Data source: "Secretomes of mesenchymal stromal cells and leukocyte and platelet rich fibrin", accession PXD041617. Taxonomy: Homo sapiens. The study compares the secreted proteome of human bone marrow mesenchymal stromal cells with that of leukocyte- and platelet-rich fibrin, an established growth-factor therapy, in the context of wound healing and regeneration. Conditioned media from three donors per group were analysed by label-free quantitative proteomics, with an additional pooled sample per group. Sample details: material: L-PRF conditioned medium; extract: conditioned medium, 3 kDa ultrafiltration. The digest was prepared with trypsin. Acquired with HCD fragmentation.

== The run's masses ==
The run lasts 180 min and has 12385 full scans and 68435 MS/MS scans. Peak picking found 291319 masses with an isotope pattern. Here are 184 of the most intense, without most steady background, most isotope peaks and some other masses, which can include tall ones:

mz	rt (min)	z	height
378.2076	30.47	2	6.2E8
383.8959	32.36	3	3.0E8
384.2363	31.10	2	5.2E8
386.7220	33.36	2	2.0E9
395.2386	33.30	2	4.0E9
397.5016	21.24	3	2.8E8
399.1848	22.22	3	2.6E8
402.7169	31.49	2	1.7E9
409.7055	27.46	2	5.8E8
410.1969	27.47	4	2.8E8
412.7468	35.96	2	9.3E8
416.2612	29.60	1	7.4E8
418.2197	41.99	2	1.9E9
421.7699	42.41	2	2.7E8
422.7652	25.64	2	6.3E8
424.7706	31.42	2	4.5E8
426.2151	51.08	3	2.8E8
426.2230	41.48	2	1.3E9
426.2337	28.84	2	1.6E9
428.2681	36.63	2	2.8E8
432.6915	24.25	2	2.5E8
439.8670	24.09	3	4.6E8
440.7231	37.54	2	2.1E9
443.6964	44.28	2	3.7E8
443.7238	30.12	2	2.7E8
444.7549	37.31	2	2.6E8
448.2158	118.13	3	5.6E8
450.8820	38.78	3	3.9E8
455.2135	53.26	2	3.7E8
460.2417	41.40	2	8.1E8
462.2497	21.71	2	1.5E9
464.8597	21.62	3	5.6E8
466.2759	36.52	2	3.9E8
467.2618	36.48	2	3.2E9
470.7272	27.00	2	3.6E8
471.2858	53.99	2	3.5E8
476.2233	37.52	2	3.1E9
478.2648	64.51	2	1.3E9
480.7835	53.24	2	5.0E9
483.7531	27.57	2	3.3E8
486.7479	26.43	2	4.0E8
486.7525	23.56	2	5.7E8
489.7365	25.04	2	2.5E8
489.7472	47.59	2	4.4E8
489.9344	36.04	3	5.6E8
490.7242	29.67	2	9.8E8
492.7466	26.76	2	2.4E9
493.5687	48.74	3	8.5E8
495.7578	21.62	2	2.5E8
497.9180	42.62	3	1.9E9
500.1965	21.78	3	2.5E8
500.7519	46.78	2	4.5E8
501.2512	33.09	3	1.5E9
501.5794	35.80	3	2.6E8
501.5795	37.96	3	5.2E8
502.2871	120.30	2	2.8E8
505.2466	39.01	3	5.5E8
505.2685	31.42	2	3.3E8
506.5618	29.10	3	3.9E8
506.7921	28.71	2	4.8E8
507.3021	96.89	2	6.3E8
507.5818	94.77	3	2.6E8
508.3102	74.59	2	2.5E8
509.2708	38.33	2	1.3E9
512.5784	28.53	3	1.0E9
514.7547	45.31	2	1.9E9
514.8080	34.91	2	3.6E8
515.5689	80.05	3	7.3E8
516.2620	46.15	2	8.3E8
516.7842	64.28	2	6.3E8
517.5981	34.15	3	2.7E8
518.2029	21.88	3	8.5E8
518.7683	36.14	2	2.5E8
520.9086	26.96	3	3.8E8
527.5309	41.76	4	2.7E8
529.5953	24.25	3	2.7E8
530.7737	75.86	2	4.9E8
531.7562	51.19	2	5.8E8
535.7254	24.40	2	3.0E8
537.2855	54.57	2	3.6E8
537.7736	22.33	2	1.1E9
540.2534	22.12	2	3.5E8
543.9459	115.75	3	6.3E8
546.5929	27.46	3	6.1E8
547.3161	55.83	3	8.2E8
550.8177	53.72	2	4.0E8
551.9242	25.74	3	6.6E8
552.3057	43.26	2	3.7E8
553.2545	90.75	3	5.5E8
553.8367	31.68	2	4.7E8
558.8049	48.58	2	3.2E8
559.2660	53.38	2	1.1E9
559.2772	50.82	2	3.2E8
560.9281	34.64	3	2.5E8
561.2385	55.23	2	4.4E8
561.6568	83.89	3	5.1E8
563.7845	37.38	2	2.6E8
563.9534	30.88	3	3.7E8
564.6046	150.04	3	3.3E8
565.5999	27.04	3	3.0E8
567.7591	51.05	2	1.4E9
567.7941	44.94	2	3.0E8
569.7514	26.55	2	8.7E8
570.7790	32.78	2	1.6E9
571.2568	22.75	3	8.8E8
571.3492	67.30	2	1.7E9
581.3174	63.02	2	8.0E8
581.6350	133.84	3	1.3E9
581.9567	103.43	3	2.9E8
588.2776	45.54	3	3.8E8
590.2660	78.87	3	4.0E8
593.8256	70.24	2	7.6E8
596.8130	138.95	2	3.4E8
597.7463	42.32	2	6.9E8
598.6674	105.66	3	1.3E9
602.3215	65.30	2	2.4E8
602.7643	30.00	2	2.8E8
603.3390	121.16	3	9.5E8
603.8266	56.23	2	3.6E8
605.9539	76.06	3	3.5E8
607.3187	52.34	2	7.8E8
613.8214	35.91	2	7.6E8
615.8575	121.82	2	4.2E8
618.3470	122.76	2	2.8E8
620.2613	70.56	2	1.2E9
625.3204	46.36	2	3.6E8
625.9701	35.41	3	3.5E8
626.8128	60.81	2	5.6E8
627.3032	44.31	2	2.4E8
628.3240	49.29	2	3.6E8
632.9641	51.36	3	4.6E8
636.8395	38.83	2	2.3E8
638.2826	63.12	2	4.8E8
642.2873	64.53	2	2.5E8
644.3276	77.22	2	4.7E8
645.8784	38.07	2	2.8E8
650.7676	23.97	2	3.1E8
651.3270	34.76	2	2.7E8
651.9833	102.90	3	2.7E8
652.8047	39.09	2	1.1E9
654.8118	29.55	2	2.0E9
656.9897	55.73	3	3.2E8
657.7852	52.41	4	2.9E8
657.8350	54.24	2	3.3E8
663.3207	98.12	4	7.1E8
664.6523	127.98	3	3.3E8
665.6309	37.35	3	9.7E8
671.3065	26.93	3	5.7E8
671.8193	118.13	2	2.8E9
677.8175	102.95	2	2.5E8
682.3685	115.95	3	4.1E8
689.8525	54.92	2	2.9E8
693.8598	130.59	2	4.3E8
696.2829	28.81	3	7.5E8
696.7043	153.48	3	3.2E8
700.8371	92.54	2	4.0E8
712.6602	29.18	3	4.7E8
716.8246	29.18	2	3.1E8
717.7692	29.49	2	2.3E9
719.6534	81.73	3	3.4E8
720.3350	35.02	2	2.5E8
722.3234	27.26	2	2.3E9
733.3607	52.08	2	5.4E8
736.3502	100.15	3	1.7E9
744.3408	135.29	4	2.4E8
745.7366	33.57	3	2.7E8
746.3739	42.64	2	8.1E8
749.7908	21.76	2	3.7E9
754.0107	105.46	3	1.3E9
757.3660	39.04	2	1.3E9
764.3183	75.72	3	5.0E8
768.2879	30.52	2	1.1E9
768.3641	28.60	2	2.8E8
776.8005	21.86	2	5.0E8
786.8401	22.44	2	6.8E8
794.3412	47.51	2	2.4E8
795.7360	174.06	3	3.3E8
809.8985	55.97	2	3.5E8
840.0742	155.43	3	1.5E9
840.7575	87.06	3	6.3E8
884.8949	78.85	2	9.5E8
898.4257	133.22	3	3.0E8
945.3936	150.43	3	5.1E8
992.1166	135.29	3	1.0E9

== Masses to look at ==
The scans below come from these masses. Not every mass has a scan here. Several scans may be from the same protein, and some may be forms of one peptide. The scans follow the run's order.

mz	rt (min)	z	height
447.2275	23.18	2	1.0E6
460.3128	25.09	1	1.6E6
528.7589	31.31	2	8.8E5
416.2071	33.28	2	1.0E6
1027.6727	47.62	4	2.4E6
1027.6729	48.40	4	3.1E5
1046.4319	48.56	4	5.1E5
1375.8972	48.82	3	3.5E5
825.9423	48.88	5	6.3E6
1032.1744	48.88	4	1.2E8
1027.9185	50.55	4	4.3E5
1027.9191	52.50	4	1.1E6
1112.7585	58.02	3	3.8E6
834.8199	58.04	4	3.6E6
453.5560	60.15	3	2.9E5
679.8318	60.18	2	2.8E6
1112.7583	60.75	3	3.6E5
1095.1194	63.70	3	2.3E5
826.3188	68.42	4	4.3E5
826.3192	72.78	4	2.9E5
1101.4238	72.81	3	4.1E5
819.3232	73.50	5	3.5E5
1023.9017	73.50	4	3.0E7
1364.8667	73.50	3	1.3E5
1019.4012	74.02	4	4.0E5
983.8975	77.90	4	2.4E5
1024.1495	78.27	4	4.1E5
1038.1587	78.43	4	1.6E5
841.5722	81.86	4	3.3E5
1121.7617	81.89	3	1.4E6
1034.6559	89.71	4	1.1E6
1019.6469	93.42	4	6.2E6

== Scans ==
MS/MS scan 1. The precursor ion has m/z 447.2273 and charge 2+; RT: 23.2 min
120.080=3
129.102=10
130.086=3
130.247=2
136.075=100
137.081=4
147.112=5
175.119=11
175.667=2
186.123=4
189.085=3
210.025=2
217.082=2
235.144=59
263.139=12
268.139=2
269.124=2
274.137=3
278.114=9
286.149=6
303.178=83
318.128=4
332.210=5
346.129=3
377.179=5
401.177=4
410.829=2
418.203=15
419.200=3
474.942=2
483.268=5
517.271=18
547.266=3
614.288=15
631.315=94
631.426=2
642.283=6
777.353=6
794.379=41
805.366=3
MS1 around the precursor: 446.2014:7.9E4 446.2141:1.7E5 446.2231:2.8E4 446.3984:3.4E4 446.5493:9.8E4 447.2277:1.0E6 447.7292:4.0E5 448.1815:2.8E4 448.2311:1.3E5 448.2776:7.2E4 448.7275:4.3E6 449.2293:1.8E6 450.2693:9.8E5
Interpretation: VYNVDQR, high
Matched peaks: 136.075 immonium Y, 137.081 immonium Y iso1, 175.119 y1, 235.144 a2, 263.139 b2, 278.114 int(YN), 286.149 y2-17, 303.178 y2, 377.179 b3, 401.177 y3-17, 418.203 y3, 517.271 y4, 614.288 y5-17, 631.315 y5, 777.353 y6-17, 794.379 y6

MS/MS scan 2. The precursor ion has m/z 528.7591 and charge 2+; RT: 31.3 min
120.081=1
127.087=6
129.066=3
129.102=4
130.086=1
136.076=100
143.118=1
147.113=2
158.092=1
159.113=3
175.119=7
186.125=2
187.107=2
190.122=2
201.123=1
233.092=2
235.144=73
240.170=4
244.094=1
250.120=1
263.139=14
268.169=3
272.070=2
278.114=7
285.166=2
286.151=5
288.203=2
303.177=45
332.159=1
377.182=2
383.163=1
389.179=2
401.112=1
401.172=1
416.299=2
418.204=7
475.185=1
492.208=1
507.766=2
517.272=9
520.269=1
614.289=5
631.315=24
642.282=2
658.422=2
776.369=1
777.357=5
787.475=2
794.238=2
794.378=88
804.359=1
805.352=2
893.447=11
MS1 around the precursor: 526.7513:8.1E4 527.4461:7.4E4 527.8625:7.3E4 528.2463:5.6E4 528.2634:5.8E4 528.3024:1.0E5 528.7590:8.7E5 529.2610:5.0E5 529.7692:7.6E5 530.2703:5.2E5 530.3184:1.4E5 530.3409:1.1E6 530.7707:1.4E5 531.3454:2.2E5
Against scan 1, this peptide measures about 163.06 Da heavier. The peaks in common include scan 1's y1, y2, y3, y4, y5 and y6.
Interpretation: YVYNVDQR, high
Matched peaks: 136.076 immonium Y, 158.092 y1-17, 175.119 y1, 235.144 a2, 244.094 int(DQ), 250.120 int(YN-28), 263.139 b2, 278.114 int(YN), 285.166 y2-18, 286.151 y2-17, 303.177 y2, 377.182 int(VYN), 389.179 y6-17^2, 418.204 y3, 492.208 int(YNVD), 517.272 y4, 614.289 y5-17, 631.315 y5, 776.369 y6-18, 777.357 y6-17, 794.378 y6, 893.447 y7

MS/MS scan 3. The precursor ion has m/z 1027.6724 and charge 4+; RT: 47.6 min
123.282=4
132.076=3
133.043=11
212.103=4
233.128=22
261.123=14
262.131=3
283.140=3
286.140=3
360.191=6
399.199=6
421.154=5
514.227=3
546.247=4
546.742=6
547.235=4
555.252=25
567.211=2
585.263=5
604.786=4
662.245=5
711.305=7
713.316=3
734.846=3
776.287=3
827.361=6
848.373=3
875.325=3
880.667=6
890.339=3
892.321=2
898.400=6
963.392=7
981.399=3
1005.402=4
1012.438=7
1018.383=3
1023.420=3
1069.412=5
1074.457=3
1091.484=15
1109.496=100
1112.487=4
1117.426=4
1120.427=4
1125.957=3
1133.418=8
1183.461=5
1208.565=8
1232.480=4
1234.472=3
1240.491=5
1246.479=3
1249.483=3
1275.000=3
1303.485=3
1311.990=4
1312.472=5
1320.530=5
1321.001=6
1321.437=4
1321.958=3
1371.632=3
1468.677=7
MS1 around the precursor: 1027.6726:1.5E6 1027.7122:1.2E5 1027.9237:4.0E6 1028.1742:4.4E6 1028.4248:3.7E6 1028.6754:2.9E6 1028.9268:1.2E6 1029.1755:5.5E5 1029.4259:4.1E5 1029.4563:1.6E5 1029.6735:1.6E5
Interpretation: IGDTC(+57.02)DNNQDIDED(-18.01)GHQNNLDNC(+57.02)PYVPNANQADHDK, very low or IGDTC(+57.02)DNNQDID(-18.01)EDGHQNNLDNC(+57.02)PYVPNANQADHDK, very low or IGDTC(+57.02)DNNQDIDE(-18.01)DGHQNNLDNC(+57.02)PYVPNANQADHDK, very low
The peaks do not settle the modification site.
Matched peaks for the first candidate: 133.043 immonium C(cam), 212.103 int(PN), 233.128 int(PY-28), 261.123 int(PY), 283.140 int(PNA), 286.140 b3, 360.191 int(PYV), 399.199 y3, 421.154 int(C(+57.02)PY), 514.227 y4, 546.247 y10-18^2, 546.742 y10-17^2, 555.252 y10^2, 585.263 y5, 604.786 y11^2, 662.245 b6, 713.316 y6, 734.846 y13^2, 776.287 b7, 827.361 y7, 890.339 b8, 898.400 y8, 1012.438 y9, 1018.383 b9, 1023.420 parent-17^4, 1069.412 b19^2, 1091.484 y10-18, 1109.496 y10, 1117.426 b20-17^2, 1125.957 b20^2, 1133.418 b10, 1183.461 b21^2, 1208.565 y11, 1240.491 b22^2, 1311.990 b23-17^2, 1371.632 y12, 1468.677 y13

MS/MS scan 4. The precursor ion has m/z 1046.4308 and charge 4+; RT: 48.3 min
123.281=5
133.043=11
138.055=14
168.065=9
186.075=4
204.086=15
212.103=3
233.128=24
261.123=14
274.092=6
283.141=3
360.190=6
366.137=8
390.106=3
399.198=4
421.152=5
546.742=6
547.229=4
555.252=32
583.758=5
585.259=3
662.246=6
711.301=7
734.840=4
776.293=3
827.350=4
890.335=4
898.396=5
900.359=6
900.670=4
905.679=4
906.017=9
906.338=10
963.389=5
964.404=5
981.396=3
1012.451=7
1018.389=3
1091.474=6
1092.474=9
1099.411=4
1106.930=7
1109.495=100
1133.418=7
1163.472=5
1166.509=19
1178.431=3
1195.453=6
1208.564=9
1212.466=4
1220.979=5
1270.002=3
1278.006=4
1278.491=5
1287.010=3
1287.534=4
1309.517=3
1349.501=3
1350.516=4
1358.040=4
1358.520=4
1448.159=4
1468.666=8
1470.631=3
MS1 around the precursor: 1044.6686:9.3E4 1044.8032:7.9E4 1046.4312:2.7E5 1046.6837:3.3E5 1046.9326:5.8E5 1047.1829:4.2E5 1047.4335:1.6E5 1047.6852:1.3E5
Interpretation: IGDTC(+57.02)DNNQDIDEDGH(+57.02)QNNLDNC(+57.02)PYVPNANQADHDK, very low or IGDTC(+57.02)DNNQDIDE(+57.02)DGHQNNLDNC(+57.02)PYVPNANQADHDK, very low
The peaks do not settle the modification site.
Matched peaks for the first candidate: 133.043 immonium C(cam), 212.103 int(PN), 233.128 int(PY-28), 261.123 int(PY), 283.141 int(PNA), 360.190 int(PYV), 390.106 int(C(+57.02)DN), 399.198 y3, 421.152 int(C(+57.02)PY), 546.742 y10-17^2, 555.252 y10^2, 585.259 y5, 662.246 b6, 734.840 y13^2, 776.293 b7, 827.350 y7, 890.335 b8, 898.396 y8, 1012.451 y9, 1018.389 b9, 1091.474 y10-18, 1092.474 y10-17, 1106.930 b19^2, 1109.495 y10, 1133.418 b10, 1163.472 b20^2, 1208.564 y11, 1212.466 b21-17^2, 1220.979 b21^2, 1278.006 b22^2, 1349.501 b23-17^2, 1358.040 b23^2, 1468.666 y13

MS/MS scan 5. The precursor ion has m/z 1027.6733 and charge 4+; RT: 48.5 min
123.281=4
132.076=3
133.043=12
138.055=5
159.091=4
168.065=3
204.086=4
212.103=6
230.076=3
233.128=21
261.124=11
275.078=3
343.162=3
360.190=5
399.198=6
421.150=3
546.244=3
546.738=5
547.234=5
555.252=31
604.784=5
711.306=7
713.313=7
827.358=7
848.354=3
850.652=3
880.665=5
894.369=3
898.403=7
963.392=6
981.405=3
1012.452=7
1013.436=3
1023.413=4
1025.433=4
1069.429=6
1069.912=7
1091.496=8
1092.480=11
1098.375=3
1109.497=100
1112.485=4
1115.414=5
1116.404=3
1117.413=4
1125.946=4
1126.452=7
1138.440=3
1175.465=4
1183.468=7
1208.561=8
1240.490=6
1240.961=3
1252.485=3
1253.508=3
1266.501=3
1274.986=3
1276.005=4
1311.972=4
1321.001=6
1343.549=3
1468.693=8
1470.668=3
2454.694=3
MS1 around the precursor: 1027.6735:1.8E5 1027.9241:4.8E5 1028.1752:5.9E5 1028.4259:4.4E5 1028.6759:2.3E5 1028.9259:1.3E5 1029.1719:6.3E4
Interpretation: IGDT(-18.01)C(+57.02)DNNQDIDEDGHQNNLDNC(+57.02)PYVPNANQADHDK, very low or IGDTC(+57.02)D(-18.01)NNQDIDEDGHQNNLDNC(+57.02)PYVPNANQADHDK, very low or IGD(-18.01)TC(+57.02)DNNQDIDEDGHQNNLDNC(+57.02)PYVPNANQADHDK, very low or IGDTC(+57.02)DNNQD(-18.01)IDEDGHQNNLDNC(+57.02)PYVPNANQADHDK, very low
The peaks do not settle the modification site.
Matched peaks for the first candidate: 133.043 immonium C(cam), 212.103 int(PN), 230.076 int(DN), 233.128 int(PY-28), 261.124 int(PY), 275.078 int(NC(+57.02)), 343.162 int(NLD), 360.190 int(PYV), 399.198 y3, 421.150 int(C(+57.02)PY), 546.244 y10-18^2, 546.738 y10-17^2, 555.252 y10^2, 604.784 y11^2, 713.313 y6, 827.358 y7, 898.403 y8, 1012.452 y9, 1023.413 parent-17^4, 1069.429 b19^2, 1091.496 y10-18, 1092.480 y10-17, 1098.375 b10-17, 1109.497 y10, 1115.414 b10, 1125.946 b20^2, 1126.452 b20^2 iso1, 1183.468 b21^2, 1208.561 y11, 1240.490 b22^2, 1311.972 b23-17^2, 1468.693 y13

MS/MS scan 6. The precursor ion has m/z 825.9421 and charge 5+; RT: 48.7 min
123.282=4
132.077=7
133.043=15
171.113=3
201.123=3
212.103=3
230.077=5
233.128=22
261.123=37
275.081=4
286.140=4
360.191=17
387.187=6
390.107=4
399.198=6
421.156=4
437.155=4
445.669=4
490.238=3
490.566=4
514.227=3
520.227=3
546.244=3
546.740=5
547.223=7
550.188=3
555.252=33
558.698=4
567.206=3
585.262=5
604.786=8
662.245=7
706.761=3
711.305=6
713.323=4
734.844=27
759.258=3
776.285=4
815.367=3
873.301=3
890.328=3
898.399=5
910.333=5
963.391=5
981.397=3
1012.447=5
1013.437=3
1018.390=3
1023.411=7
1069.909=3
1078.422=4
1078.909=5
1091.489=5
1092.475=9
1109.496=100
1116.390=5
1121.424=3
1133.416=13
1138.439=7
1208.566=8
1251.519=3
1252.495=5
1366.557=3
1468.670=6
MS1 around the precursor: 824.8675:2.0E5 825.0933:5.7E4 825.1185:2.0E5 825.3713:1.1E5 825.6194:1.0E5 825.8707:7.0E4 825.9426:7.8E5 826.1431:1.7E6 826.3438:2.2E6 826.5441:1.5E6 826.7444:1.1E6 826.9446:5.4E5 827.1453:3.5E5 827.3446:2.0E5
Interpretation: IGDTC(+57.02)DNNQDIDEDGHQNNLDNC(+57.02)PYVPNANQADHDK, high
Matched peaks: 133.043 immonium C(cam), 171.113 b2, 212.103 int(PN), 230.077 int(DN), 233.128 int(PY-28), 261.123 int(PY), 275.081 int(NC(+57.02)), 286.140 b3, 360.191 int(PYV), 387.187 b4, 390.107 int(C(+57.02)DN), 399.198 y3, 421.156 int(C(+57.02)PY), 514.227 y4, 546.244 y10-18^2, 546.740 y10-17^2, 547.223 b5, 555.252 y10^2, 585.262 y5, 604.786 y11^2, 662.245 b6, 713.323 y6, 734.844 y13^2, 759.258 b7-17, 776.285 b7, 873.301 b8-17, 890.328 b8, 898.399 y8, 1012.447 y9, 1018.390 b9, 1069.909 b19-17^2, 1078.422 b19^2, 1091.489 y10-18, 1092.475 y10-17, 1109.496 y10, 1116.390 b10-17, 1133.416 b10, 1208.566 y11, 1468.670 y13

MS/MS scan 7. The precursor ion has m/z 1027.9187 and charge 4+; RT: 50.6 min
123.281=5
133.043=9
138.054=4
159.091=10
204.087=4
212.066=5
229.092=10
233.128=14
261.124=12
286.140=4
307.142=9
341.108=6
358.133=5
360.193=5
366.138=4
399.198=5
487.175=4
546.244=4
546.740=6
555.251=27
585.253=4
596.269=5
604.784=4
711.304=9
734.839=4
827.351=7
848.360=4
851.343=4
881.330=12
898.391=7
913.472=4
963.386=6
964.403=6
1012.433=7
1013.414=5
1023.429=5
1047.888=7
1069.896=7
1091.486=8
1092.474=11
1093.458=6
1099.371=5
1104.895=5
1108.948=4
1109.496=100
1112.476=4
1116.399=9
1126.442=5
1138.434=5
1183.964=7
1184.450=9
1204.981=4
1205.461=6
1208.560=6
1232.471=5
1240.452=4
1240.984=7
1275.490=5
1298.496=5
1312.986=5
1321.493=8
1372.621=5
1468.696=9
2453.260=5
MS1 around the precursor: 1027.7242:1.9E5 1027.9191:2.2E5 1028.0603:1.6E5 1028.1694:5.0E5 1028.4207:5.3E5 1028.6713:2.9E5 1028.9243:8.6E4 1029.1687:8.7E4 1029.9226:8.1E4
Interpretation: IGDTC(+57.02)DN(-17.03)NQDIDEDGHQNNLDNC(+57.02)PYVPNANQADHDK, very low or IGDTC(+57.02)DNN(-17.03)QDIDEDGHQNNLDNC(+57.02)PYVPNANQADHDK, very low or IGDTC(+57.02)DNNQ(-17.03)DIDEDGHQNNLDNC(+57.02)PYVPNANQADHDK, very low
The peaks do not settle the modification site.
Matched peaks for the first candidate: 133.043 immonium C(cam), 212.066 int(N(-17.03)N), 229.092 int(NN), 233.128 int(PY-28), 261.124 int(PY), 286.140 b3, 358.133 int(NQD), 360.193 int(PYV), 399.198 y3, 546.244 y10-18^2, 546.740 y10-17^2, 555.251 y10^2, 585.253 y5, 596.269 y11-17^2, 604.784 y11^2, 734.839 y13^2, 827.351 y7, 898.391 y8, 1012.433 y9, 1023.429 parent-18^4, 1069.896 b19^2, 1091.486 y10-18, 1092.474 y10-17, 1099.371 b10-17, 1109.496 y10, 1116.399 b10, 1126.442 b20^2, 1183.964 b21^2, 1208.560 y11, 1232.471 b22-17^2, 1240.984 b22^2, 1468.696 y13

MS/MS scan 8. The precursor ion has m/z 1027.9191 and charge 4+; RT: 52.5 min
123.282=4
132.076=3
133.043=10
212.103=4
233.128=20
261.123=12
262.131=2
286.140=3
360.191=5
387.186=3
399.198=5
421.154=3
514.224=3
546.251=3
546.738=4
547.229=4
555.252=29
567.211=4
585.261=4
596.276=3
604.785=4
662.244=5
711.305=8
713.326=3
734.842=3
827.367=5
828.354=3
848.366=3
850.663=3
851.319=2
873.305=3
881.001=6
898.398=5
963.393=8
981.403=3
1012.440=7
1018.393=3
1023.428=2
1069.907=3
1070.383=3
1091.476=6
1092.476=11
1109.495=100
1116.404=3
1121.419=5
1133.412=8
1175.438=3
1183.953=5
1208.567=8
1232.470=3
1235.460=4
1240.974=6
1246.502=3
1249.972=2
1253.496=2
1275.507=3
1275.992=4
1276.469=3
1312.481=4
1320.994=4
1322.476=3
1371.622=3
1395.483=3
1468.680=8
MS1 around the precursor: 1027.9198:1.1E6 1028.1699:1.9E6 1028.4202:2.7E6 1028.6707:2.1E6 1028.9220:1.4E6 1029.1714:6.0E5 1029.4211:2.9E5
Interpretation: IGDTC(+57.02)DNNQDIDEDGHQN(-17.03)NLDNC(+57.02)PYVPNANQADHDK, very low or IGDTC(+57.02)DNNQDIDEDGHQNN(-17.03)LDNC(+57.02)PYVPNANQADHDK, very low or IGDTC(+57.02)DNNQDIDEDGHQ(-17.03)NNLDNC(+57.02)PYVPNANQADHDK, very low or IGDTC(+57.02)DNNQDIDEDGHQNNLDN(-17.03)C(+57.02)PYVPNANQADHDK, very low
The peaks do not settle the modification site.
Matched peaks for the first candidate: 133.043 immonium C(cam), 212.103 int(PN), 233.128 int(PY-28), 261.123 int(PY), 286.140 b3, 360.191 int(PYV), 387.186 b4, 399.198 y3, 421.154 int(C(+57.02)PY), 514.224 y4, 546.251 y10-18^2, 546.738 y10-17^2, 555.252 y10^2, 585.261 y5, 596.276 y11-17^2, 604.785 y11^2, 662.244 b6, 713.326 y6, 734.842 y13^2, 827.367 y7, 873.305 b8-17, 898.398 y8, 1012.440 y9, 1018.393 b9, 1023.428 parent-18^4, 1069.907 b19^2, 1091.476 y19^2, 1092.476 y10-17, 1109.495 y10, 1116.404 b10-17, 1133.412 b10, 1175.438 b21-17^2, 1183.953 b21^2, 1208.567 y11, 1232.470 b22-17^2, 1240.974 b22^2, 1246.502 b11, 1312.481 b23-17^2, 1320.994 b23^2, 1371.622 y12, 1468.680 y13

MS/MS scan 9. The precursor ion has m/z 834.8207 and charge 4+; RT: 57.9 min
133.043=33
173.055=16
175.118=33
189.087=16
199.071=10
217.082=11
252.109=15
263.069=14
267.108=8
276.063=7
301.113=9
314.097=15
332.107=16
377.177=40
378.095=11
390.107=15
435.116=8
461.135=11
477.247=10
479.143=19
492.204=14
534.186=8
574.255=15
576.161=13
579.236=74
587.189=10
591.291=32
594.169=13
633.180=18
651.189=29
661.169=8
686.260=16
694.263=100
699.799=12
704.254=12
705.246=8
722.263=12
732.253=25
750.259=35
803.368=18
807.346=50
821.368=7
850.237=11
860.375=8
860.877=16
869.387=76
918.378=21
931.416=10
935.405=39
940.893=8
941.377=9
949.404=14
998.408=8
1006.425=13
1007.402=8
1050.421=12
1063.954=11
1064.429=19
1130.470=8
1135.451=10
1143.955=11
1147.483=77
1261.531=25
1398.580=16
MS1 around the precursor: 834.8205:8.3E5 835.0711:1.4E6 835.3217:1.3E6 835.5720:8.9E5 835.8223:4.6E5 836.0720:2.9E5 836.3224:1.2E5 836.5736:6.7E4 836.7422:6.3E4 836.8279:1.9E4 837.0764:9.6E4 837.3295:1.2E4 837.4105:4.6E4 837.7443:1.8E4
Interpretation: DTDM(+15.99)DGVGDQC(+57.02)DNC(+57.02)PLEHNPDQLDSDSDR, high
Matched peaks: 133.043 immonium C(cam), 173.055 int(DG), 175.118 y1, 189.087 a2, 199.071 b2-18, 217.082 b2, 252.109 int(HN), 263.069 int(DM(+15.99)), 267.108 int(EH), 276.063 int(C(+57.02)D), 301.113 int(GDQ), 314.097 b3-18, 332.107 b3, 377.177 y3, 378.095 int(DM(+15.99)D), 390.107 int(C(+57.02)DN), 435.116 int(DM(+15.99)DG), 461.135 b4-18, 477.247 int(PLEH), 479.143 b4, 492.204 y4, 576.161 b5-18, 579.236 y5, 587.189 b6-64, 591.291 int(PLEHN), 594.169 b5, 633.180 b6-18, 651.189 b6, 686.260 b7-64, 694.263 y6, 699.799 y12^2, 722.263 a7, 732.253 b7-18, 750.259 b7, 807.346 y7, 860.375 y15-18^2, 860.877 y15-17^2, 869.387 y15^2, 918.378 y8-17, 935.405 y8, 940.893 y16-17^2, 949.404 y16^2, 1006.425 y17^2, 1050.421 y9, 1130.470 y10-17, 1135.451 y19-17^2, 1143.955 y19^2, 1147.483 y10, 1261.531 y11, 1398.580 y12

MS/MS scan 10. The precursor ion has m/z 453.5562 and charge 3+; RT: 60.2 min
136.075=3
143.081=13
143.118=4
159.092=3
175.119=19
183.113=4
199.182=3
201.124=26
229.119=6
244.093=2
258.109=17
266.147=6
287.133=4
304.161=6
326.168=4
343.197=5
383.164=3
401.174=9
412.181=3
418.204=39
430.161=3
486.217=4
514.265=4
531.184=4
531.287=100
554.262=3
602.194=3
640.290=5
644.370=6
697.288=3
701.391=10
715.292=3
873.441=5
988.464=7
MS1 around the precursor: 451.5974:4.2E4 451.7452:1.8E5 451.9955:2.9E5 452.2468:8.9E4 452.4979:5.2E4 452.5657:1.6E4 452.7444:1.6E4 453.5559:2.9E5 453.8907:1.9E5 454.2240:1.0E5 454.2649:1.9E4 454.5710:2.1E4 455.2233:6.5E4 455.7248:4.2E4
Interpretation: AADIDGDGILNER, high
Matched peaks: 143.081 b2, 175.119 y1, 201.124 int(DI-28), 229.119 int(DI), 244.093 int(NE), 258.109 b3, 266.147 y4^2, 287.133 y2-17, 304.161 y2, 401.174 y3-17, 418.204 y3, 486.217 b5, 514.265 y4-17, 531.287 y4, 644.370 y5, 701.391 y6, 715.292 b8, 873.441 y8, 988.464 y9

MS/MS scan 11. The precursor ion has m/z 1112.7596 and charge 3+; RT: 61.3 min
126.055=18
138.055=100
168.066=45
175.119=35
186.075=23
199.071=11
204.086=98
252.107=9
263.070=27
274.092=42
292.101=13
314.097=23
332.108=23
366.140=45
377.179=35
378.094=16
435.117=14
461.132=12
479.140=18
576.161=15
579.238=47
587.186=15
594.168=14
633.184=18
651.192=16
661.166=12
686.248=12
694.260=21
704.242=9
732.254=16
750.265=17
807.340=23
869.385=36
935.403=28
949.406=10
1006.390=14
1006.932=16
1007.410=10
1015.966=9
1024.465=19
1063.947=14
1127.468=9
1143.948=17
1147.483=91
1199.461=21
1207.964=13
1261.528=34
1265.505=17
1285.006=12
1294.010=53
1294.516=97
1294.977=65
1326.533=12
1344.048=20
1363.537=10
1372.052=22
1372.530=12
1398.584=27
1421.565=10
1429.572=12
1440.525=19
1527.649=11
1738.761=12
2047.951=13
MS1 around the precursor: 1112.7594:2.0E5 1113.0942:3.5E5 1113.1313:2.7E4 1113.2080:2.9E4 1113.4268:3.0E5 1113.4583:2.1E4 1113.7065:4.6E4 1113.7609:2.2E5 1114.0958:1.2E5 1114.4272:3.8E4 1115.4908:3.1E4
The same neutral mass as scan 9, at another charge, but 3 min later. Recurring here: that scan's y7, y8, y10, y11, y12, y15^2, y16^2 and y19^2.
Interpretation: DTDM(+15.99)DGVGDQC(+57.02)DNC(+57.02)PLEHNPDQLDSDSDR, high
Matched peaks: 175.119 y1, 199.071 b2-18, 252.107 int(HN), 263.070 int(DM(+15.99)), 314.097 b3-18, 332.108 b3, 377.179 y3, 378.094 int(DM(+15.99)D), 435.117 int(DM(+15.99)DG), 461.132 b4-18, 479.140 b4, 576.161 b5-18, 579.238 y5, 594.168 b5, 633.184 b6-18, 651.192 b6, 694.260 y6, 732.254 b7-18, 750.265 b7, 807.340 y7, 869.385 y15^2, 935.403 y8, 949.406 y16^2, 1063.947 y18^2, 1143.948 y19^2, 1147.483 y10, 1199.461 y20-17^2, 1207.964 y20^2, 1261.528 y11, 1265.505 y21^2, 1285.006 y22-18^2, 1294.010 y22^2, 1294.516 y22^2 iso1, 1363.537 y24-17^2, 1372.052 y24^2, 1398.584 y12, 1429.572 y25^2, 1527.649 y13

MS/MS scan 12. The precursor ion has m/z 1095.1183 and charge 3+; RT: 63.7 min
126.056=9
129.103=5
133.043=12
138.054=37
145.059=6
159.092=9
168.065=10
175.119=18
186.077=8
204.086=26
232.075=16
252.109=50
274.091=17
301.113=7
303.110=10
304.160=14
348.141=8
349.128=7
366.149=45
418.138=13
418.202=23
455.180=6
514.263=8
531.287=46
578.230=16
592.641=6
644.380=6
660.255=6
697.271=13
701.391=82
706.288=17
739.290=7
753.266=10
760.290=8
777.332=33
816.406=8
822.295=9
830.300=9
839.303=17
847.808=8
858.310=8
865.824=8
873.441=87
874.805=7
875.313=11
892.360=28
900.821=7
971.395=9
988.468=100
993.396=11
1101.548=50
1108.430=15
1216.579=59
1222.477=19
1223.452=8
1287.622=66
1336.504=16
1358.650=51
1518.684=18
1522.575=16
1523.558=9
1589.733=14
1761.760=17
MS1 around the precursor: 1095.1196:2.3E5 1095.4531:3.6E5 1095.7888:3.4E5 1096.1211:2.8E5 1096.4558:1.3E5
Against scan 10, the neutral mass is about 1924.69 Da heavier. The peaks in common include scan 10's y1, y2, y3, y4, y5, y6, y8 and y9.
Interpretation: NHNPDQADTDNNGEGDAC(+57.02)AADIDGDGILNER, high
Matched peaks: 133.043 immonium C(cam), 175.119 y1, 232.075 int(AC(+57.02)), 252.109 b2, 301.113 int(NGE), 303.110 int(AC(+57.02)A), 304.160 y2, 348.141 b3-18, 349.128 b3-17, 366.149 b3, 418.138 int(DAC(+57.02)A), 418.202 y3, 514.263 y4-17, 531.287 y4, 578.230 b5, 644.380 y5, 660.255 b12-17^2, 697.271 b13^2, 701.391 y6, 706.288 b6, 753.266 b14-17^2, 760.290 b7-17, 777.332 b7, 816.406 y7, 839.303 b16-17^2, 847.808 b16^2, 873.441 y8, 875.313 b8-17, 892.360 b8, 988.468 y9, 993.396 b9, 1101.548 y10, 1108.430 b10, 1216.579 y11, 1222.477 b11, 1287.622 y12, 1336.504 b12, 1358.650 y13, 1518.684 y14, 1522.575 b14, 1589.733 y15, 1761.760 y17

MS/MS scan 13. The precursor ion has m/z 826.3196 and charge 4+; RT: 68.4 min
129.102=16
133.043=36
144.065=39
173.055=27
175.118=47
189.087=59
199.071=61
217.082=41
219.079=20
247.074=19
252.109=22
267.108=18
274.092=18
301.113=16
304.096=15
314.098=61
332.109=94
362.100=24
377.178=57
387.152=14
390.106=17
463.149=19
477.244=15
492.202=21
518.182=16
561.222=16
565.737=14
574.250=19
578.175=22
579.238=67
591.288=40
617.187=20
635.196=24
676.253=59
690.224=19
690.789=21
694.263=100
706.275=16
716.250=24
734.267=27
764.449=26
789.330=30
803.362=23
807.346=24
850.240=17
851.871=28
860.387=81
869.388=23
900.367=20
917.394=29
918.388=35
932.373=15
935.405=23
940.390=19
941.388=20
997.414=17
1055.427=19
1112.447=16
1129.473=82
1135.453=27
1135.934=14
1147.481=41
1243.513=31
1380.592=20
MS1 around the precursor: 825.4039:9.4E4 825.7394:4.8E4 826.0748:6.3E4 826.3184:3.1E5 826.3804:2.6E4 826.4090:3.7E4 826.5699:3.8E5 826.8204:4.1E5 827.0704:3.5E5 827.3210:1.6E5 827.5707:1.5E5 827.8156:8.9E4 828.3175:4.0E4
Interpretation: unidentified

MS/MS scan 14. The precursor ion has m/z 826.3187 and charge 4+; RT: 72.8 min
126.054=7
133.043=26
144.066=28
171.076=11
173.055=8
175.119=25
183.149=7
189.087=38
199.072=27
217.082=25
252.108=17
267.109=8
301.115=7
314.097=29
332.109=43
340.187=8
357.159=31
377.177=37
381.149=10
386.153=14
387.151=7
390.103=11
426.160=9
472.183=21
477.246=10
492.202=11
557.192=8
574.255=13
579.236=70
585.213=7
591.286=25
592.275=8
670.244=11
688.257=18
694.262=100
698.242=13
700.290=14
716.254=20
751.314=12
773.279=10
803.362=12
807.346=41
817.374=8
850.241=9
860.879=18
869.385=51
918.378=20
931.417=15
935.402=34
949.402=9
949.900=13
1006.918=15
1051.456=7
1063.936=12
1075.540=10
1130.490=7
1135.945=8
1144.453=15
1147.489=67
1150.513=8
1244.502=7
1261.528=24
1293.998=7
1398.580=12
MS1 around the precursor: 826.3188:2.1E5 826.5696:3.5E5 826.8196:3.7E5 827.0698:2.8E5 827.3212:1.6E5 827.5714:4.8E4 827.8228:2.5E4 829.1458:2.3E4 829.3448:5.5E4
Against scan 9, this peptide measures about 34.01 Da lighter. Shared peaks include that scan's y6, y7, y8, y10, y11, y12, y15^2 and y16^2. Moved by the same mass: that scan's b7 to 716.254.
Interpretation: DTDMD(-18.01)GVGDQC(+57.02)DNC(+57.02)PLEHNPDQLDSDSDR, medium
Matched peaks: 133.043 immonium C(cam), 173.055 int(GD), 175.119 y1, 189.087 a2, 199.072 b2-18, 217.082 b2, 252.108 int(HN), 267.109 int(EH), 301.115 int(GDQ), 314.097 b3-18, 332.109 b3, 340.187 int(PLE), 377.177 y3, 381.149 int(EHN), 477.246 int(PLEH), 492.202 y4, 579.236 y5, 591.286 int(PLEHN), 688.257 a7, 694.262 y6, 698.242 b7-18, 716.254 b7, 773.279 b8, 807.346 y7, 860.879 y15-17^2, 869.385 y15^2, 918.378 y8-17, 935.402 y8, 949.402 y16^2, 949.900 y16^2 iso1, 1063.936 y18^2, 1147.489 y10, 1244.502 y11-17, 1261.528 y11, 1293.998 y22^2, 1398.580 y12

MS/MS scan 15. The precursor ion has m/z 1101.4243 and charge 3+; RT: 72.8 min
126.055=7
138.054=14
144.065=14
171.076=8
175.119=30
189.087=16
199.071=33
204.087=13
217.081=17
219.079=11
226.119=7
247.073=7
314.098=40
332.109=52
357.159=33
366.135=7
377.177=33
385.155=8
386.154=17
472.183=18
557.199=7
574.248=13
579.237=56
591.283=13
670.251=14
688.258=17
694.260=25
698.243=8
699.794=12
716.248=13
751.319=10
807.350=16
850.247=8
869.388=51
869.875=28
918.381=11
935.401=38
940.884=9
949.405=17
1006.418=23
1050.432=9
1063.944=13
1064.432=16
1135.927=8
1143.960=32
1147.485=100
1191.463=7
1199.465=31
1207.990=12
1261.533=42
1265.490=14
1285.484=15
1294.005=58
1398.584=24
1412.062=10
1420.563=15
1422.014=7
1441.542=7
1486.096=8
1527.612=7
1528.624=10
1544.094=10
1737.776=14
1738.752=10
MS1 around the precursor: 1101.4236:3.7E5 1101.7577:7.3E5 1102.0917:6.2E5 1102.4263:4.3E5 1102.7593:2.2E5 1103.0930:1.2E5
Compared with scan 9, the neutral mass is about 34.00 Da lighter. The peaks in common include that scan's y10, y11, y12, y12^2, y15^2, y16^2, y17^2 and y19^2. Moved by the same mass: that scan's b7 to 716.248.
Interpretation: DTDMD(-18.01)GVGDQC(+57.02)DNC(+57.02)PLEHNPDQLDSDSDR, fairly high
Matched peaks: 175.119 y1, 189.087 a2, 199.071 b2-18, 217.081 b2, 219.079 int(DM-28), 247.073 int(DM), 314.098 b3-18, 332.109 b3, 377.177 y3, 385.155 int(MD(-18.01)GV), 574.248 y10^2, 579.237 y5, 688.258 a7, 694.260 y6, 698.243 b7-18, 699.794 y12^2, 716.248 b7, 807.350 y7, 869.388 y15^2, 918.381 y8-17, 935.401 y8, 940.884 y16-17^2, 949.405 y16^2, 1006.418 y17^2, 1050.432 y9, 1063.944 y18^2, 1143.960 y19^2, 1147.485 y10, 1199.465 y20-17^2, 1207.990 y20^2, 1261.533 y11, 1265.490 y21^2, 1285.484 y22-17^2, 1294.005 y22^2, 1398.584 y12, 1412.062 y25-17^2, 1420.563 y25^2, 1486.096 y26^2, 1527.612 y13, 1528.624 y13 iso1, 1737.776 y15

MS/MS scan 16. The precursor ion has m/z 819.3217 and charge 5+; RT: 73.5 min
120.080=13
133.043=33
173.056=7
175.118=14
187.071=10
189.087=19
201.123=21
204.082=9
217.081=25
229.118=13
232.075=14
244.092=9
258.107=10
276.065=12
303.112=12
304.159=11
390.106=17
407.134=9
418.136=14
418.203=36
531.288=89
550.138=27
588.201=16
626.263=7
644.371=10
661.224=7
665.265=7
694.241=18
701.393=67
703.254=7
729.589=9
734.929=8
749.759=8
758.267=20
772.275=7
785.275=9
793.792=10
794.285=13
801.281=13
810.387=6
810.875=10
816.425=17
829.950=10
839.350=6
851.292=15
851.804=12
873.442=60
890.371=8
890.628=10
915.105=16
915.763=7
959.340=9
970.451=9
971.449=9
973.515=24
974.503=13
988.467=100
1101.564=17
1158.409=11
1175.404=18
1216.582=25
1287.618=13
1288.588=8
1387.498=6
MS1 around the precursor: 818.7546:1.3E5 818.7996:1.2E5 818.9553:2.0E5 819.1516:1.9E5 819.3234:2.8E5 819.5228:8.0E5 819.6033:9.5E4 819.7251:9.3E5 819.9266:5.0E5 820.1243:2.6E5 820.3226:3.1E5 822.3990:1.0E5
Against scan 12, the neutral mass is about 809.24 Da heavier. Shared peaks include scan 12's y4, y5, y6, y8, y9, y10, y11 and y12. Moved by the same mass: that scan's b3 to 1175.404 (b9 here).
Interpretation: C(+57.02)DNC(+57.02)PYNHNPDQADTDNNGEGDAC(+57.02)AADIDGDGILNER, high
Matched peaks: 133.043 a1, 173.056 int(GD), 175.118 y1, 187.071 int(AD), 189.087 int(DT-28), 201.123 int(DI-28), 217.081 int(DT), 229.118 int(DI), 232.075 int(AC(+57.02)), 244.092 int(DQ), 258.107 int(AAD), 276.065 b2, 303.112 int(AC(+57.02)A), 304.159 y2, 390.106 b3, 418.136 int(DAC(+57.02)A), 418.203 y3, 531.288 y4, 550.138 b4, 588.201 b9^2, 626.263 int(PYNHN), 644.371 y5, 694.241 b11^2, 701.393 y6, 749.759 b12-17^2, 758.267 b12^2, 785.275 b13-17^2, 793.792 b13^2, 816.425 y7, 851.292 b14^2, 873.442 y8, 959.340 b16^2, 970.451 y9-18, 971.449 y9-17, 988.467 y9, 1101.564 y10, 1175.404 b9, 1216.582 y11, 1287.618 y12

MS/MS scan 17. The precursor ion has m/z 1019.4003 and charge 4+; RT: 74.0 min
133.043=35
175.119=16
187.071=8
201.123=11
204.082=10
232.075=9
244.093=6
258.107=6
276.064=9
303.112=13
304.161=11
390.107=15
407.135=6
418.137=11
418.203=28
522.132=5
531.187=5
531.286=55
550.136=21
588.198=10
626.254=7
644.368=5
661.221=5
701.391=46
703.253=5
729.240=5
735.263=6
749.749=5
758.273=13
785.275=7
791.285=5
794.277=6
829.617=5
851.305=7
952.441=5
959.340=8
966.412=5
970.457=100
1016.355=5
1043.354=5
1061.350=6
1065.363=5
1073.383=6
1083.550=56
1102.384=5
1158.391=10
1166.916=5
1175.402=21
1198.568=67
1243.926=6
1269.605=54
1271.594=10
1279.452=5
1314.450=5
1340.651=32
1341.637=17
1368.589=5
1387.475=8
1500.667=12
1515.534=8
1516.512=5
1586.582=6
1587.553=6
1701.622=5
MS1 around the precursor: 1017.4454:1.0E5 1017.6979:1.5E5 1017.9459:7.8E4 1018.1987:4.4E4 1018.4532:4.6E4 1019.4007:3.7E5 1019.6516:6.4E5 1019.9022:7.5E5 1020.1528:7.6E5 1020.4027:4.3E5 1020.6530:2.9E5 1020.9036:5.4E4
Interpretation: C(+57.02)DNC(+57.02)PYNHNPDQADTDNNGEGDAC(+57.02)AADID(-18.01)GDGILNER, low or C(+57.02)DNC(+57.02)PYNHNPDQADTDNNGEGDAC(+57.02)AADIDGD(-18.01)GILNER, low
The peaks do not settle the modification site.
Matched peaks for the first candidate: 133.043 a1, 175.119 y1, 187.071 int(AD), 204.082 int(AC(+57.02)-28), 232.075 int(AC(+57.02)), 244.093 int(DQ), 258.107 int(AAD), 276.064 b2, 303.112 int(AC(+57.02)A), 304.161 y2, 390.107 b3, 418.137 int(DAC(+57.02)A), 418.203 y3, 531.187 b8^2, 531.286 y4, 550.136 b4, 588.198 b9^2, 644.368 y5, 701.391 y6, 749.749 b12-17^2, 758.273 b12^2, 785.275 b13-17^2, 851.305 b14^2, 952.441 y9-18, 959.340 b16^2, 970.457 y9, 1016.355 b17^2, 1043.354 b8-18, 1061.350 b8, 1073.383 b18^2, 1083.550 y10, 1175.402 b9, 1198.568 y11, 1243.926 b22-17^2, 1269.605 y12, 1279.452 b23-17^2, 1340.651 y13, 1387.475 b11, 1500.667 y14, 1515.534 b12, 1586.582 b13, 1701.622 b14

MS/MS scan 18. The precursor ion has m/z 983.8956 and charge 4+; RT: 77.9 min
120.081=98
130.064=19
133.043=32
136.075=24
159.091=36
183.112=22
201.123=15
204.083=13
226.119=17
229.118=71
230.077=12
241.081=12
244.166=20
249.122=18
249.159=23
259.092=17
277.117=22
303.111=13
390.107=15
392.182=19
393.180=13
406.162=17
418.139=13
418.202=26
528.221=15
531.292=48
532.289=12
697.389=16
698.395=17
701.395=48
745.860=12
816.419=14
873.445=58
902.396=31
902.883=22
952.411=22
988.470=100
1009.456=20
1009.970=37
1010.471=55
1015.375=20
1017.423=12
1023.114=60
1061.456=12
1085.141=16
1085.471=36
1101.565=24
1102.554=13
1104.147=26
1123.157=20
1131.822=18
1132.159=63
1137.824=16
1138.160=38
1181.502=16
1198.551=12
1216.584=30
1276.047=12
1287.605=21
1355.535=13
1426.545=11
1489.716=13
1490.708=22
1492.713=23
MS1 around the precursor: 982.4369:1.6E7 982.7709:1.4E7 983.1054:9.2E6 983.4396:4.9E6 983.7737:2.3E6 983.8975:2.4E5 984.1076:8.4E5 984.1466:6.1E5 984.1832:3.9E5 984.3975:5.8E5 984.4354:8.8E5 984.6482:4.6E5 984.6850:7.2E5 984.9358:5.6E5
Compared with scan 16, the neutral mass is about 160.02 Da lighter. Shared peaks include that scan's y4, y6, y7, y8, y9, y10, y11 and y12. Moved by the same mass: that scan's b9 to 1015.375 (b8 here).
Interpretation: DNC(+57.02)PYNHNPDQADTDNNGEGDAC(+57.02)AADIDGDGILNER, fairly high
Matched peaks: 133.043 immonium C(cam), 136.075 immonium Y, 230.077 b2, 303.111 int(AC(+57.02)A), 390.107 b3, 418.139 int(DAC(+57.02)A), 418.202 y3, 531.292 y4, 701.395 y6, 816.419 y7, 873.445 y8, 988.470 y9, 1015.375 b8, 1101.565 y10, 1198.551 y11-18, 1216.584 y11, 1287.605 y12, 1426.545 b12

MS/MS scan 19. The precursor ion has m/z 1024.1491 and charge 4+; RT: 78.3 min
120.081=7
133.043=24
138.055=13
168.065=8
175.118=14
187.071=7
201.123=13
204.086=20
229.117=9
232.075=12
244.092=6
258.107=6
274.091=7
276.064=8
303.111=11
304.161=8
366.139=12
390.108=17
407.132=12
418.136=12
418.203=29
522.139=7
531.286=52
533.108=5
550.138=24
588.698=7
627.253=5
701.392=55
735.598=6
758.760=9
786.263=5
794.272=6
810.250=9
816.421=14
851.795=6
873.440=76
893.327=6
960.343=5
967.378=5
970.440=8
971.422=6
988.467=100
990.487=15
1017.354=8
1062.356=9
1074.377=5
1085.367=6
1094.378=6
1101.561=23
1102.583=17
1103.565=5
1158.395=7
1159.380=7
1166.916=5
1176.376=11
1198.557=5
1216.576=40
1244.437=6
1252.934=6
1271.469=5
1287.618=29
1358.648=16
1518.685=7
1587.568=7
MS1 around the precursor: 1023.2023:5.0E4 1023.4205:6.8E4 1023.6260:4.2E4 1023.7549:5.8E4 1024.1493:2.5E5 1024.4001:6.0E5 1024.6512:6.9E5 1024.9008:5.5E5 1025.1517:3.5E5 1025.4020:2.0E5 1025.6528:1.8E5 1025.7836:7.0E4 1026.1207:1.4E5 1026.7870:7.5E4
Relative to scan 16, this peptide measures about 1.00 Da heavier. Recurring here: that scan's y4, y6, y7, y8, y9, y10, y11 and y12. Moved by the same mass, divided by the ion's charge: that scan's b9 to 1176.376, b9^2 to 588.698, b12^2 to 758.760, b13^2 to 794.272, b14^2 to 851.795.
Interpretation: C(+57.02)DNC(+57.02)PYN(+0.98)HNPDQADTDNNGEGDAC(+57.02)AADIDGDGILNER, medium or C(+57.02)DNC(+57.02)PYNHN(+0.98)PDQADTDNNGEGDAC(+57.02)AADIDGDGILNER, very low
The peaks do not settle the modification site.
Matched peaks for the first candidate: 133.043 a1, 175.118 y1, 187.071 int(AD), 201.123 int(DI-28), 229.117 int(DI), 232.075 int(AC(+57.02)), 244.092 int(DQ), 258.107 int(AAD), 276.064 b2, 303.111 int(AC(+57.02)A), 304.161 y2, 390.108 b3, 418.136 int(DAC(+57.02)A), 418.203 y3, 522.139 a4, 531.286 y4, 533.108 b4-17, 550.138 b4, 588.698 b9^2, 627.253 int(PYN(+0.98)HN), 701.392 y6, 758.760 b12^2, 794.272 b13^2, 810.250 b6, 816.421 y7, 851.795 b14^2, 873.440 y8, 893.327 b15-18^2, 988.467 y9, 1101.561 y10, 1166.916 b20^2, 1176.376 b9, 1198.557 y11-18, 1216.576 y11, 1252.934 b22^2, 1287.618 y12, 1358.648 y13, 1518.685 y14, 1587.568 b13

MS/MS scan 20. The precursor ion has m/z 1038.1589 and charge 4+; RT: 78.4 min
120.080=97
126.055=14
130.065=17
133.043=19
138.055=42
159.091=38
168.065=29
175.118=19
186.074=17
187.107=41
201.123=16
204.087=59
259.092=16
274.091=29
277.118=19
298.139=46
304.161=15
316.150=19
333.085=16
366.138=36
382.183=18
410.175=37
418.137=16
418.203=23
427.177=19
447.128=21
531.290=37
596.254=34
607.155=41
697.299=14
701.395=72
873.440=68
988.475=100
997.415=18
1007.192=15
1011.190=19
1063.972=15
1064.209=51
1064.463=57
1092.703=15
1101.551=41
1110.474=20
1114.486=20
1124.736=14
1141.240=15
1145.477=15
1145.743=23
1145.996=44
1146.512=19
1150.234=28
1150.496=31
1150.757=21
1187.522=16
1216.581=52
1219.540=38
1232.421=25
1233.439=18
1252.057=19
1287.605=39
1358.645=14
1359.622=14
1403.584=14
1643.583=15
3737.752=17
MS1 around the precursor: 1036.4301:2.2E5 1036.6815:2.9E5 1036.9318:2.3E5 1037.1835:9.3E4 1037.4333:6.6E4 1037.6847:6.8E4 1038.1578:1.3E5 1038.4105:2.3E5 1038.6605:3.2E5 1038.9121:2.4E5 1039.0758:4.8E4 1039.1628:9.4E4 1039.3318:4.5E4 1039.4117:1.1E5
Interpretation: (+57.02)-C(+57.02)DNC(+57.02)PYNHNPDQADTDNNGEGDAC(+57.02)AADIDGDGILNER, very low
Matched peaks: 133.043 immonium C(cam), 175.118 y1, 304.161 y2, 333.085 b2, 418.137 int(DAC(+57.02)A), 418.203 y3, 447.128 b3, 531.290 y4, 607.155 b4, 701.395 y6, 873.440 y8, 988.475 y9, 1101.551 y10, 1145.996 y22^2, 1216.581 y11, 1232.421 b9, 1287.605 y12, 1358.645 y13, 1643.583 b13

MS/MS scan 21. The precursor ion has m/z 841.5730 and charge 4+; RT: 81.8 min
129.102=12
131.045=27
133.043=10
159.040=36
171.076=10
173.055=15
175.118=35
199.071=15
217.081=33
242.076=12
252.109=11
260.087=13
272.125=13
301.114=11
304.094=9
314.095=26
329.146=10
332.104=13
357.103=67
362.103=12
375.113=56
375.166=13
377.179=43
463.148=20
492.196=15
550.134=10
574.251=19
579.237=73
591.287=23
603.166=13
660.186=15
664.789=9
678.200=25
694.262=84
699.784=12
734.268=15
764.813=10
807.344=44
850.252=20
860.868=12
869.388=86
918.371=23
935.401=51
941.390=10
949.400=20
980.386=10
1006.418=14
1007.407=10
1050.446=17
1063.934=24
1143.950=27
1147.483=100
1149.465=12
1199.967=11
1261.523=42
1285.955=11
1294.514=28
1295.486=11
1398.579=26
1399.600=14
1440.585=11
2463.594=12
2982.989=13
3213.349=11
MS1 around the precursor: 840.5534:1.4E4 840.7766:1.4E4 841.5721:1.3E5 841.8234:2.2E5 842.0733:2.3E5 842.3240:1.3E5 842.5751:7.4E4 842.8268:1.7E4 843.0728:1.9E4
Against scan 11, the neutral mass is about 27.01 Da heavier. The peaks in common include that scan's y8, y10, y11, y12, y15^2, y16^2, y18^2 and y19^2. Moved by the same mass: scan 11's b6 to 678.200.
Interpretation: (+43.01)-DTDMDGVGDQC(+57.02)DNC(+57.02)PLEHNPDQLDSDSDR, fairly high
Matched peaks: 131.045 a1, 133.043 immonium C(cam), 159.040 b1, 173.055 int(DG), 175.118 y1, 199.071 int(TD-18), 217.081 int(TD), 242.076 b2-18, 252.109 int(HN), 260.087 b2, 272.125 int(DGV), 301.114 int(GDQ), 304.094 int(MDG), 329.146 int(DGVG), 357.103 b3-18, 362.103 int(DMD), 375.113 b3, 377.179 y3, 463.148 int(TDMD), 550.134 int(C(+57.02)DNC(+57.02)), 574.251 y10^2, 579.237 y5, 591.287 int(PLEHN), 603.166 b5-18, 660.186 b6-18, 678.200 b6, 694.262 y6, 807.344 y7, 860.868 y15-17^2, 869.388 y15^2, 918.371 y8-17, 935.401 y8, 949.400 y16^2, 1006.418 y17^2, 1063.934 y18^2, 1143.950 y19^2, 1147.483 y10, 1261.523 y11, 1398.579 y12

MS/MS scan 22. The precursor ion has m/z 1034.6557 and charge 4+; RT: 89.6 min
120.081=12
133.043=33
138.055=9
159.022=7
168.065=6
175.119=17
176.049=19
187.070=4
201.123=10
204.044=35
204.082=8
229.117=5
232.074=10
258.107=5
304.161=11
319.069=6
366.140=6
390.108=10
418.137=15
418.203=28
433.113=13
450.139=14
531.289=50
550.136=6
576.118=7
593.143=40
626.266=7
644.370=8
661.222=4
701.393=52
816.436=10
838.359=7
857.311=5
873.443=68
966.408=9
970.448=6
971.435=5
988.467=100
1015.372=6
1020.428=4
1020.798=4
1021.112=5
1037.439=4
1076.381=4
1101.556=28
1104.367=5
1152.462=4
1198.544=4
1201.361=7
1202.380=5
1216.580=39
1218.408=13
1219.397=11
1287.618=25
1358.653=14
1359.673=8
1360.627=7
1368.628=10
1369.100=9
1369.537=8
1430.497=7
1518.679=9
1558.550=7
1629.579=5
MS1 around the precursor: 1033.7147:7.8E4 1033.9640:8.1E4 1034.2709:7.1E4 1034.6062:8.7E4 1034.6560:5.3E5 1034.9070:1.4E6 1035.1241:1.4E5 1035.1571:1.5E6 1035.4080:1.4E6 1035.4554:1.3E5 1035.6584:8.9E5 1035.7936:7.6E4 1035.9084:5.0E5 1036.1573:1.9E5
Against scan 16, this peptide measures about 43.02 Da heavier. Shared peaks include that scan's y4, y5, y6, y8, y9, y10, y11 and y12. Shifted by that mass: that scan's b9 to 1218.408.
Interpretation: (+43.01)-C(+57.02)DNC(+57.02)PYNHNPDQADTDNNGEGDAC(+57.02)AADIDGDGILNER, fairly high
Matched peaks: 133.043 immonium C(cam), 175.119 y1, 176.049 a1, 187.070 int(AD), 201.123 int(DI-28), 204.044 b1, 204.082 int(AC(+57.02)-28), 229.117 int(DI), 232.074 int(AC(+57.02)), 258.107 int(AAD), 304.161 y2, 319.069 b2, 390.108 int(DNC(+57.02)), 418.137 int(DAC(+57.02)A), 418.203 y3, 433.113 b3, 531.289 y4, 576.118 b4-17, 593.143 b4, 626.266 int(PYNHN), 644.370 y5, 701.393 y6, 873.443 y8, 970.448 y9-18, 971.435 y9-17, 988.467 y9, 1101.556 y10, 1104.367 b8, 1216.580 y11, 1218.408 b9, 1287.618 y12, 1358.653 y13, 1430.497 b11, 1518.679 y14, 1558.550 b12, 1629.579 b13

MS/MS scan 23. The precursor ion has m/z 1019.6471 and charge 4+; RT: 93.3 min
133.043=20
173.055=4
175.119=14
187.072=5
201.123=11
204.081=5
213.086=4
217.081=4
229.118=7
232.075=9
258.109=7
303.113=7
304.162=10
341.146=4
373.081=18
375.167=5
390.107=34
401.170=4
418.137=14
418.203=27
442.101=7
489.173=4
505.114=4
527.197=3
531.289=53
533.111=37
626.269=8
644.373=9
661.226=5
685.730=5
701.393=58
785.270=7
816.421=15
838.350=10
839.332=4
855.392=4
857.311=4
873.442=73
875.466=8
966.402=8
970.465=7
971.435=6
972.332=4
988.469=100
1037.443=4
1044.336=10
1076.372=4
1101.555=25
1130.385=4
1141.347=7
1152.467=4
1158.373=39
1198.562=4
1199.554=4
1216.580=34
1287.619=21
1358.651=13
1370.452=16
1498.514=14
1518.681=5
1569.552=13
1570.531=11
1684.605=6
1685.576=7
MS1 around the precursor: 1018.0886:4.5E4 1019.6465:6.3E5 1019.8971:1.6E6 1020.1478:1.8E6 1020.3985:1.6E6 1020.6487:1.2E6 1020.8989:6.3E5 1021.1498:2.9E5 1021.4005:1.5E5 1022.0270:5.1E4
Interpretation: C(+57.02)DN(-17.03)C(+57.02)PYNHNPDQADTDNNGEGDAC(+57.02)AADIDGDGILNER, low or C(+57.02)DNC(+57.02)PYN(-17.03)HNPDQADTDNNGEGDAC(+57.02)AADIDGDGILNER, very low or C(+57.02)DNC(+57.02)PYNHN(-17.03)PDQADTDNNGEGDAC(+57.02)AADIDGDGILNER, very low
The peaks do not settle the modification site.
Matched peaks for the first candidate: 133.043 a1, 173.055 int(GD), 175.119 y1, 187.072 int(AD), 201.123 int(DI-28), 204.081 int(AC(+57.02)-28), 213.086 int(PD), 217.081 int(DT), 229.118 int(DI), 232.075 int(AC(+57.02)), 258.109 int(AAD), 303.113 int(AC(+57.02)A), 304.162 y2, 341.146 int(PDQ), 373.081 b3, 375.167 int(PYN), 418.137 int(DAC(+57.02)A), 418.203 y3, 505.114 a4, 531.289 y4, 533.111 b4, 626.269 int(PYNHN), 644.373 y5, 685.730 b11^2, 701.393 y6, 785.270 b13^2, 816.421 y7, 873.442 y8, 970.465 y9-18, 971.435 y9-17, 988.469 y9, 1044.336 b8, 1101.555 y10, 1130.385 a9, 1141.347 b9-17, 1158.373 b9, 1198.562 y11-18, 1199.554 y11-17, 1216.580 y11, 1287.619 y12, 1358.651 y13, 1370.452 b11, 1498.514 b12, 1518.681 y14, 1569.552 b13

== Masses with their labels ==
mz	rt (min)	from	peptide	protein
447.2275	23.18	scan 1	VYNVDQR	THBS1
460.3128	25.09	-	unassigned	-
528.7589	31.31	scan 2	YVYNVDQR	THBS1
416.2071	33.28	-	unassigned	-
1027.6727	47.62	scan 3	IGDTC(+57.02)DNNQDIDED(-18.01)GHQNNLDNC(+57.02)PYVPNANQADHDK (only a guess)	THBS1, if the peptide is right
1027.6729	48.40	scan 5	IGDT(-18.01)C(+57.02)DNNQDIDEDGHQNNLDNC(+57.02)PYVPNANQADHDK (only a guess)	THBS1, if the peptide is right
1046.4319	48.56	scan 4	IGDTC(+57.02)DNNQDIDEDGH(+57.02)QNNLDNC(+57.02)PYVPNANQADHDK (only a guess)	THBS1, if the peptide is right
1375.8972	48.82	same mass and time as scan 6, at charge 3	IGDTC(+57.02)DNNQDIDEDGHQNNLDNC(+57.02)PYVPNANQADHDK	THBS1
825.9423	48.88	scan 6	IGDTC(+57.02)DNNQDIDEDGHQNNLDNC(+57.02)PYVPNANQADHDK	THBS1
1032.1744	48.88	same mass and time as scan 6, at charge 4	IGDTC(+57.02)DNNQDIDEDGHQNNLDNC(+57.02)PYVPNANQADHDK	THBS1
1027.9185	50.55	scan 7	IGDTC(+57.02)DN(-17.03)NQDIDEDGHQNNLDNC(+57.02)PYVPNANQADHDK (only a guess)	THBS1, if the peptide is right
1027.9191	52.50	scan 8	IGDTC(+57.02)DNNQDIDEDGHQN(-17.03)NLDNC(+57.02)PYVPNANQADHDK (only a guess)	THBS1, if the peptide is right
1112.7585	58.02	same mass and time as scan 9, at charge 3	DTDM(+15.99)DGVGDQC(+57.02)DNC(+57.02)PLEHNPDQLDSDSDR	THBS1
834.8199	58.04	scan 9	DTDM(+15.99)DGVGDQC(+57.02)DNC(+57.02)PLEHNPDQLDSDSDR	THBS1
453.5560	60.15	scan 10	AADIDGDGILNER	THBS1
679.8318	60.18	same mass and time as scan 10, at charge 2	AADIDGDGILNER	THBS1
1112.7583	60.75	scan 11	DTDM(+15.99)DGVGDQC(+57.02)DNC(+57.02)PLEHNPDQLDSDSDR	THBS1
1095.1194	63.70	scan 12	NHNPDQADTDNNGEGDAC(+57.02)AADIDGDGILNER	THBS1
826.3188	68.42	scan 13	unassigned	-
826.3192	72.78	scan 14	DTDMD(-18.01)GVGDQC(+57.02)DNC(+57.02)PLEHNPDQLDSDSDR (uncertain)	THBS1, if the peptide is right
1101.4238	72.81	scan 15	DTDMD(-18.01)GVGDQC(+57.02)DNC(+57.02)PLEHNPDQLDSDSDR	THBS1
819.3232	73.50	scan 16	C(+57.02)DNC(+57.02)PYNHNPDQADTDNNGEGDAC(+57.02)AADIDGDGILNER	THBS1
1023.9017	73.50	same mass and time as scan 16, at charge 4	C(+57.02)DNC(+57.02)PYNHNPDQADTDNNGEGDAC(+57.02)AADIDGDGILNER	THBS1
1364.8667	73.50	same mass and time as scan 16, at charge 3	C(+57.02)DNC(+57.02)PYNHNPDQADTDNNGEGDAC(+57.02)AADIDGDGILNER	THBS1
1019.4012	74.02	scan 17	C(+57.02)DNC(+57.02)PYNHNPDQADTDNNGEGDAC(+57.02)AADID(-18.01)GDGILNER (site uncertain)	THBS1
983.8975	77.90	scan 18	DNC(+57.02)PYNHNPDQADTDNNGEGDAC(+57.02)AADIDGDGILNER	THBS1
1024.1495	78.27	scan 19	C(+57.02)DNC(+57.02)PYN(+0.98)HNPDQADTDNNGEGDAC(+57.02)AADIDGDGILNER (site uncertain)	THBS1
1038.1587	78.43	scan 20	(+57.02)-C(+57.02)DNC(+57.02)PYNHNPDQADTDNNGEGDAC(+57.02)AADIDGDGILNER (only a guess)	THBS1, if the peptide is right
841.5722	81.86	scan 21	(+43.01)-DTDMDGVGDQC(+57.02)DNC(+57.02)PLEHNPDQLDSDSDR	THBS1
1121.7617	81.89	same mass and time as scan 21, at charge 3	(+43.01)-DTDMDGVGDQC(+57.02)DNC(+57.02)PLEHNPDQLDSDSDR	THBS1
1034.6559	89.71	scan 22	(+43.01)-C(+57.02)DNC(+57.02)PYNHNPDQADTDNNGEGDAC(+57.02)AADIDGDGILNER	THBS1
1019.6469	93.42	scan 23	C(+57.02)DN(-17.03)C(+57.02)PYNHNPDQADTDNNGEGDAC(+57.02)AADIDGDGILNER (only a guess)	THBS1, if the peptide is right

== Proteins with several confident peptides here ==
- Scans 1, 2, 6, 9, 10, 11, 12, 15, 16, 17, 18, 19, 21 and 22: 8 peptides of Thrombospondin-1 (THBS1, P07996). These scans cover residues 774-810 and 815-887 of its 1170 residues. Scans 3, 4, 5, 7, 8, 14, 20 and 23 may belong here too.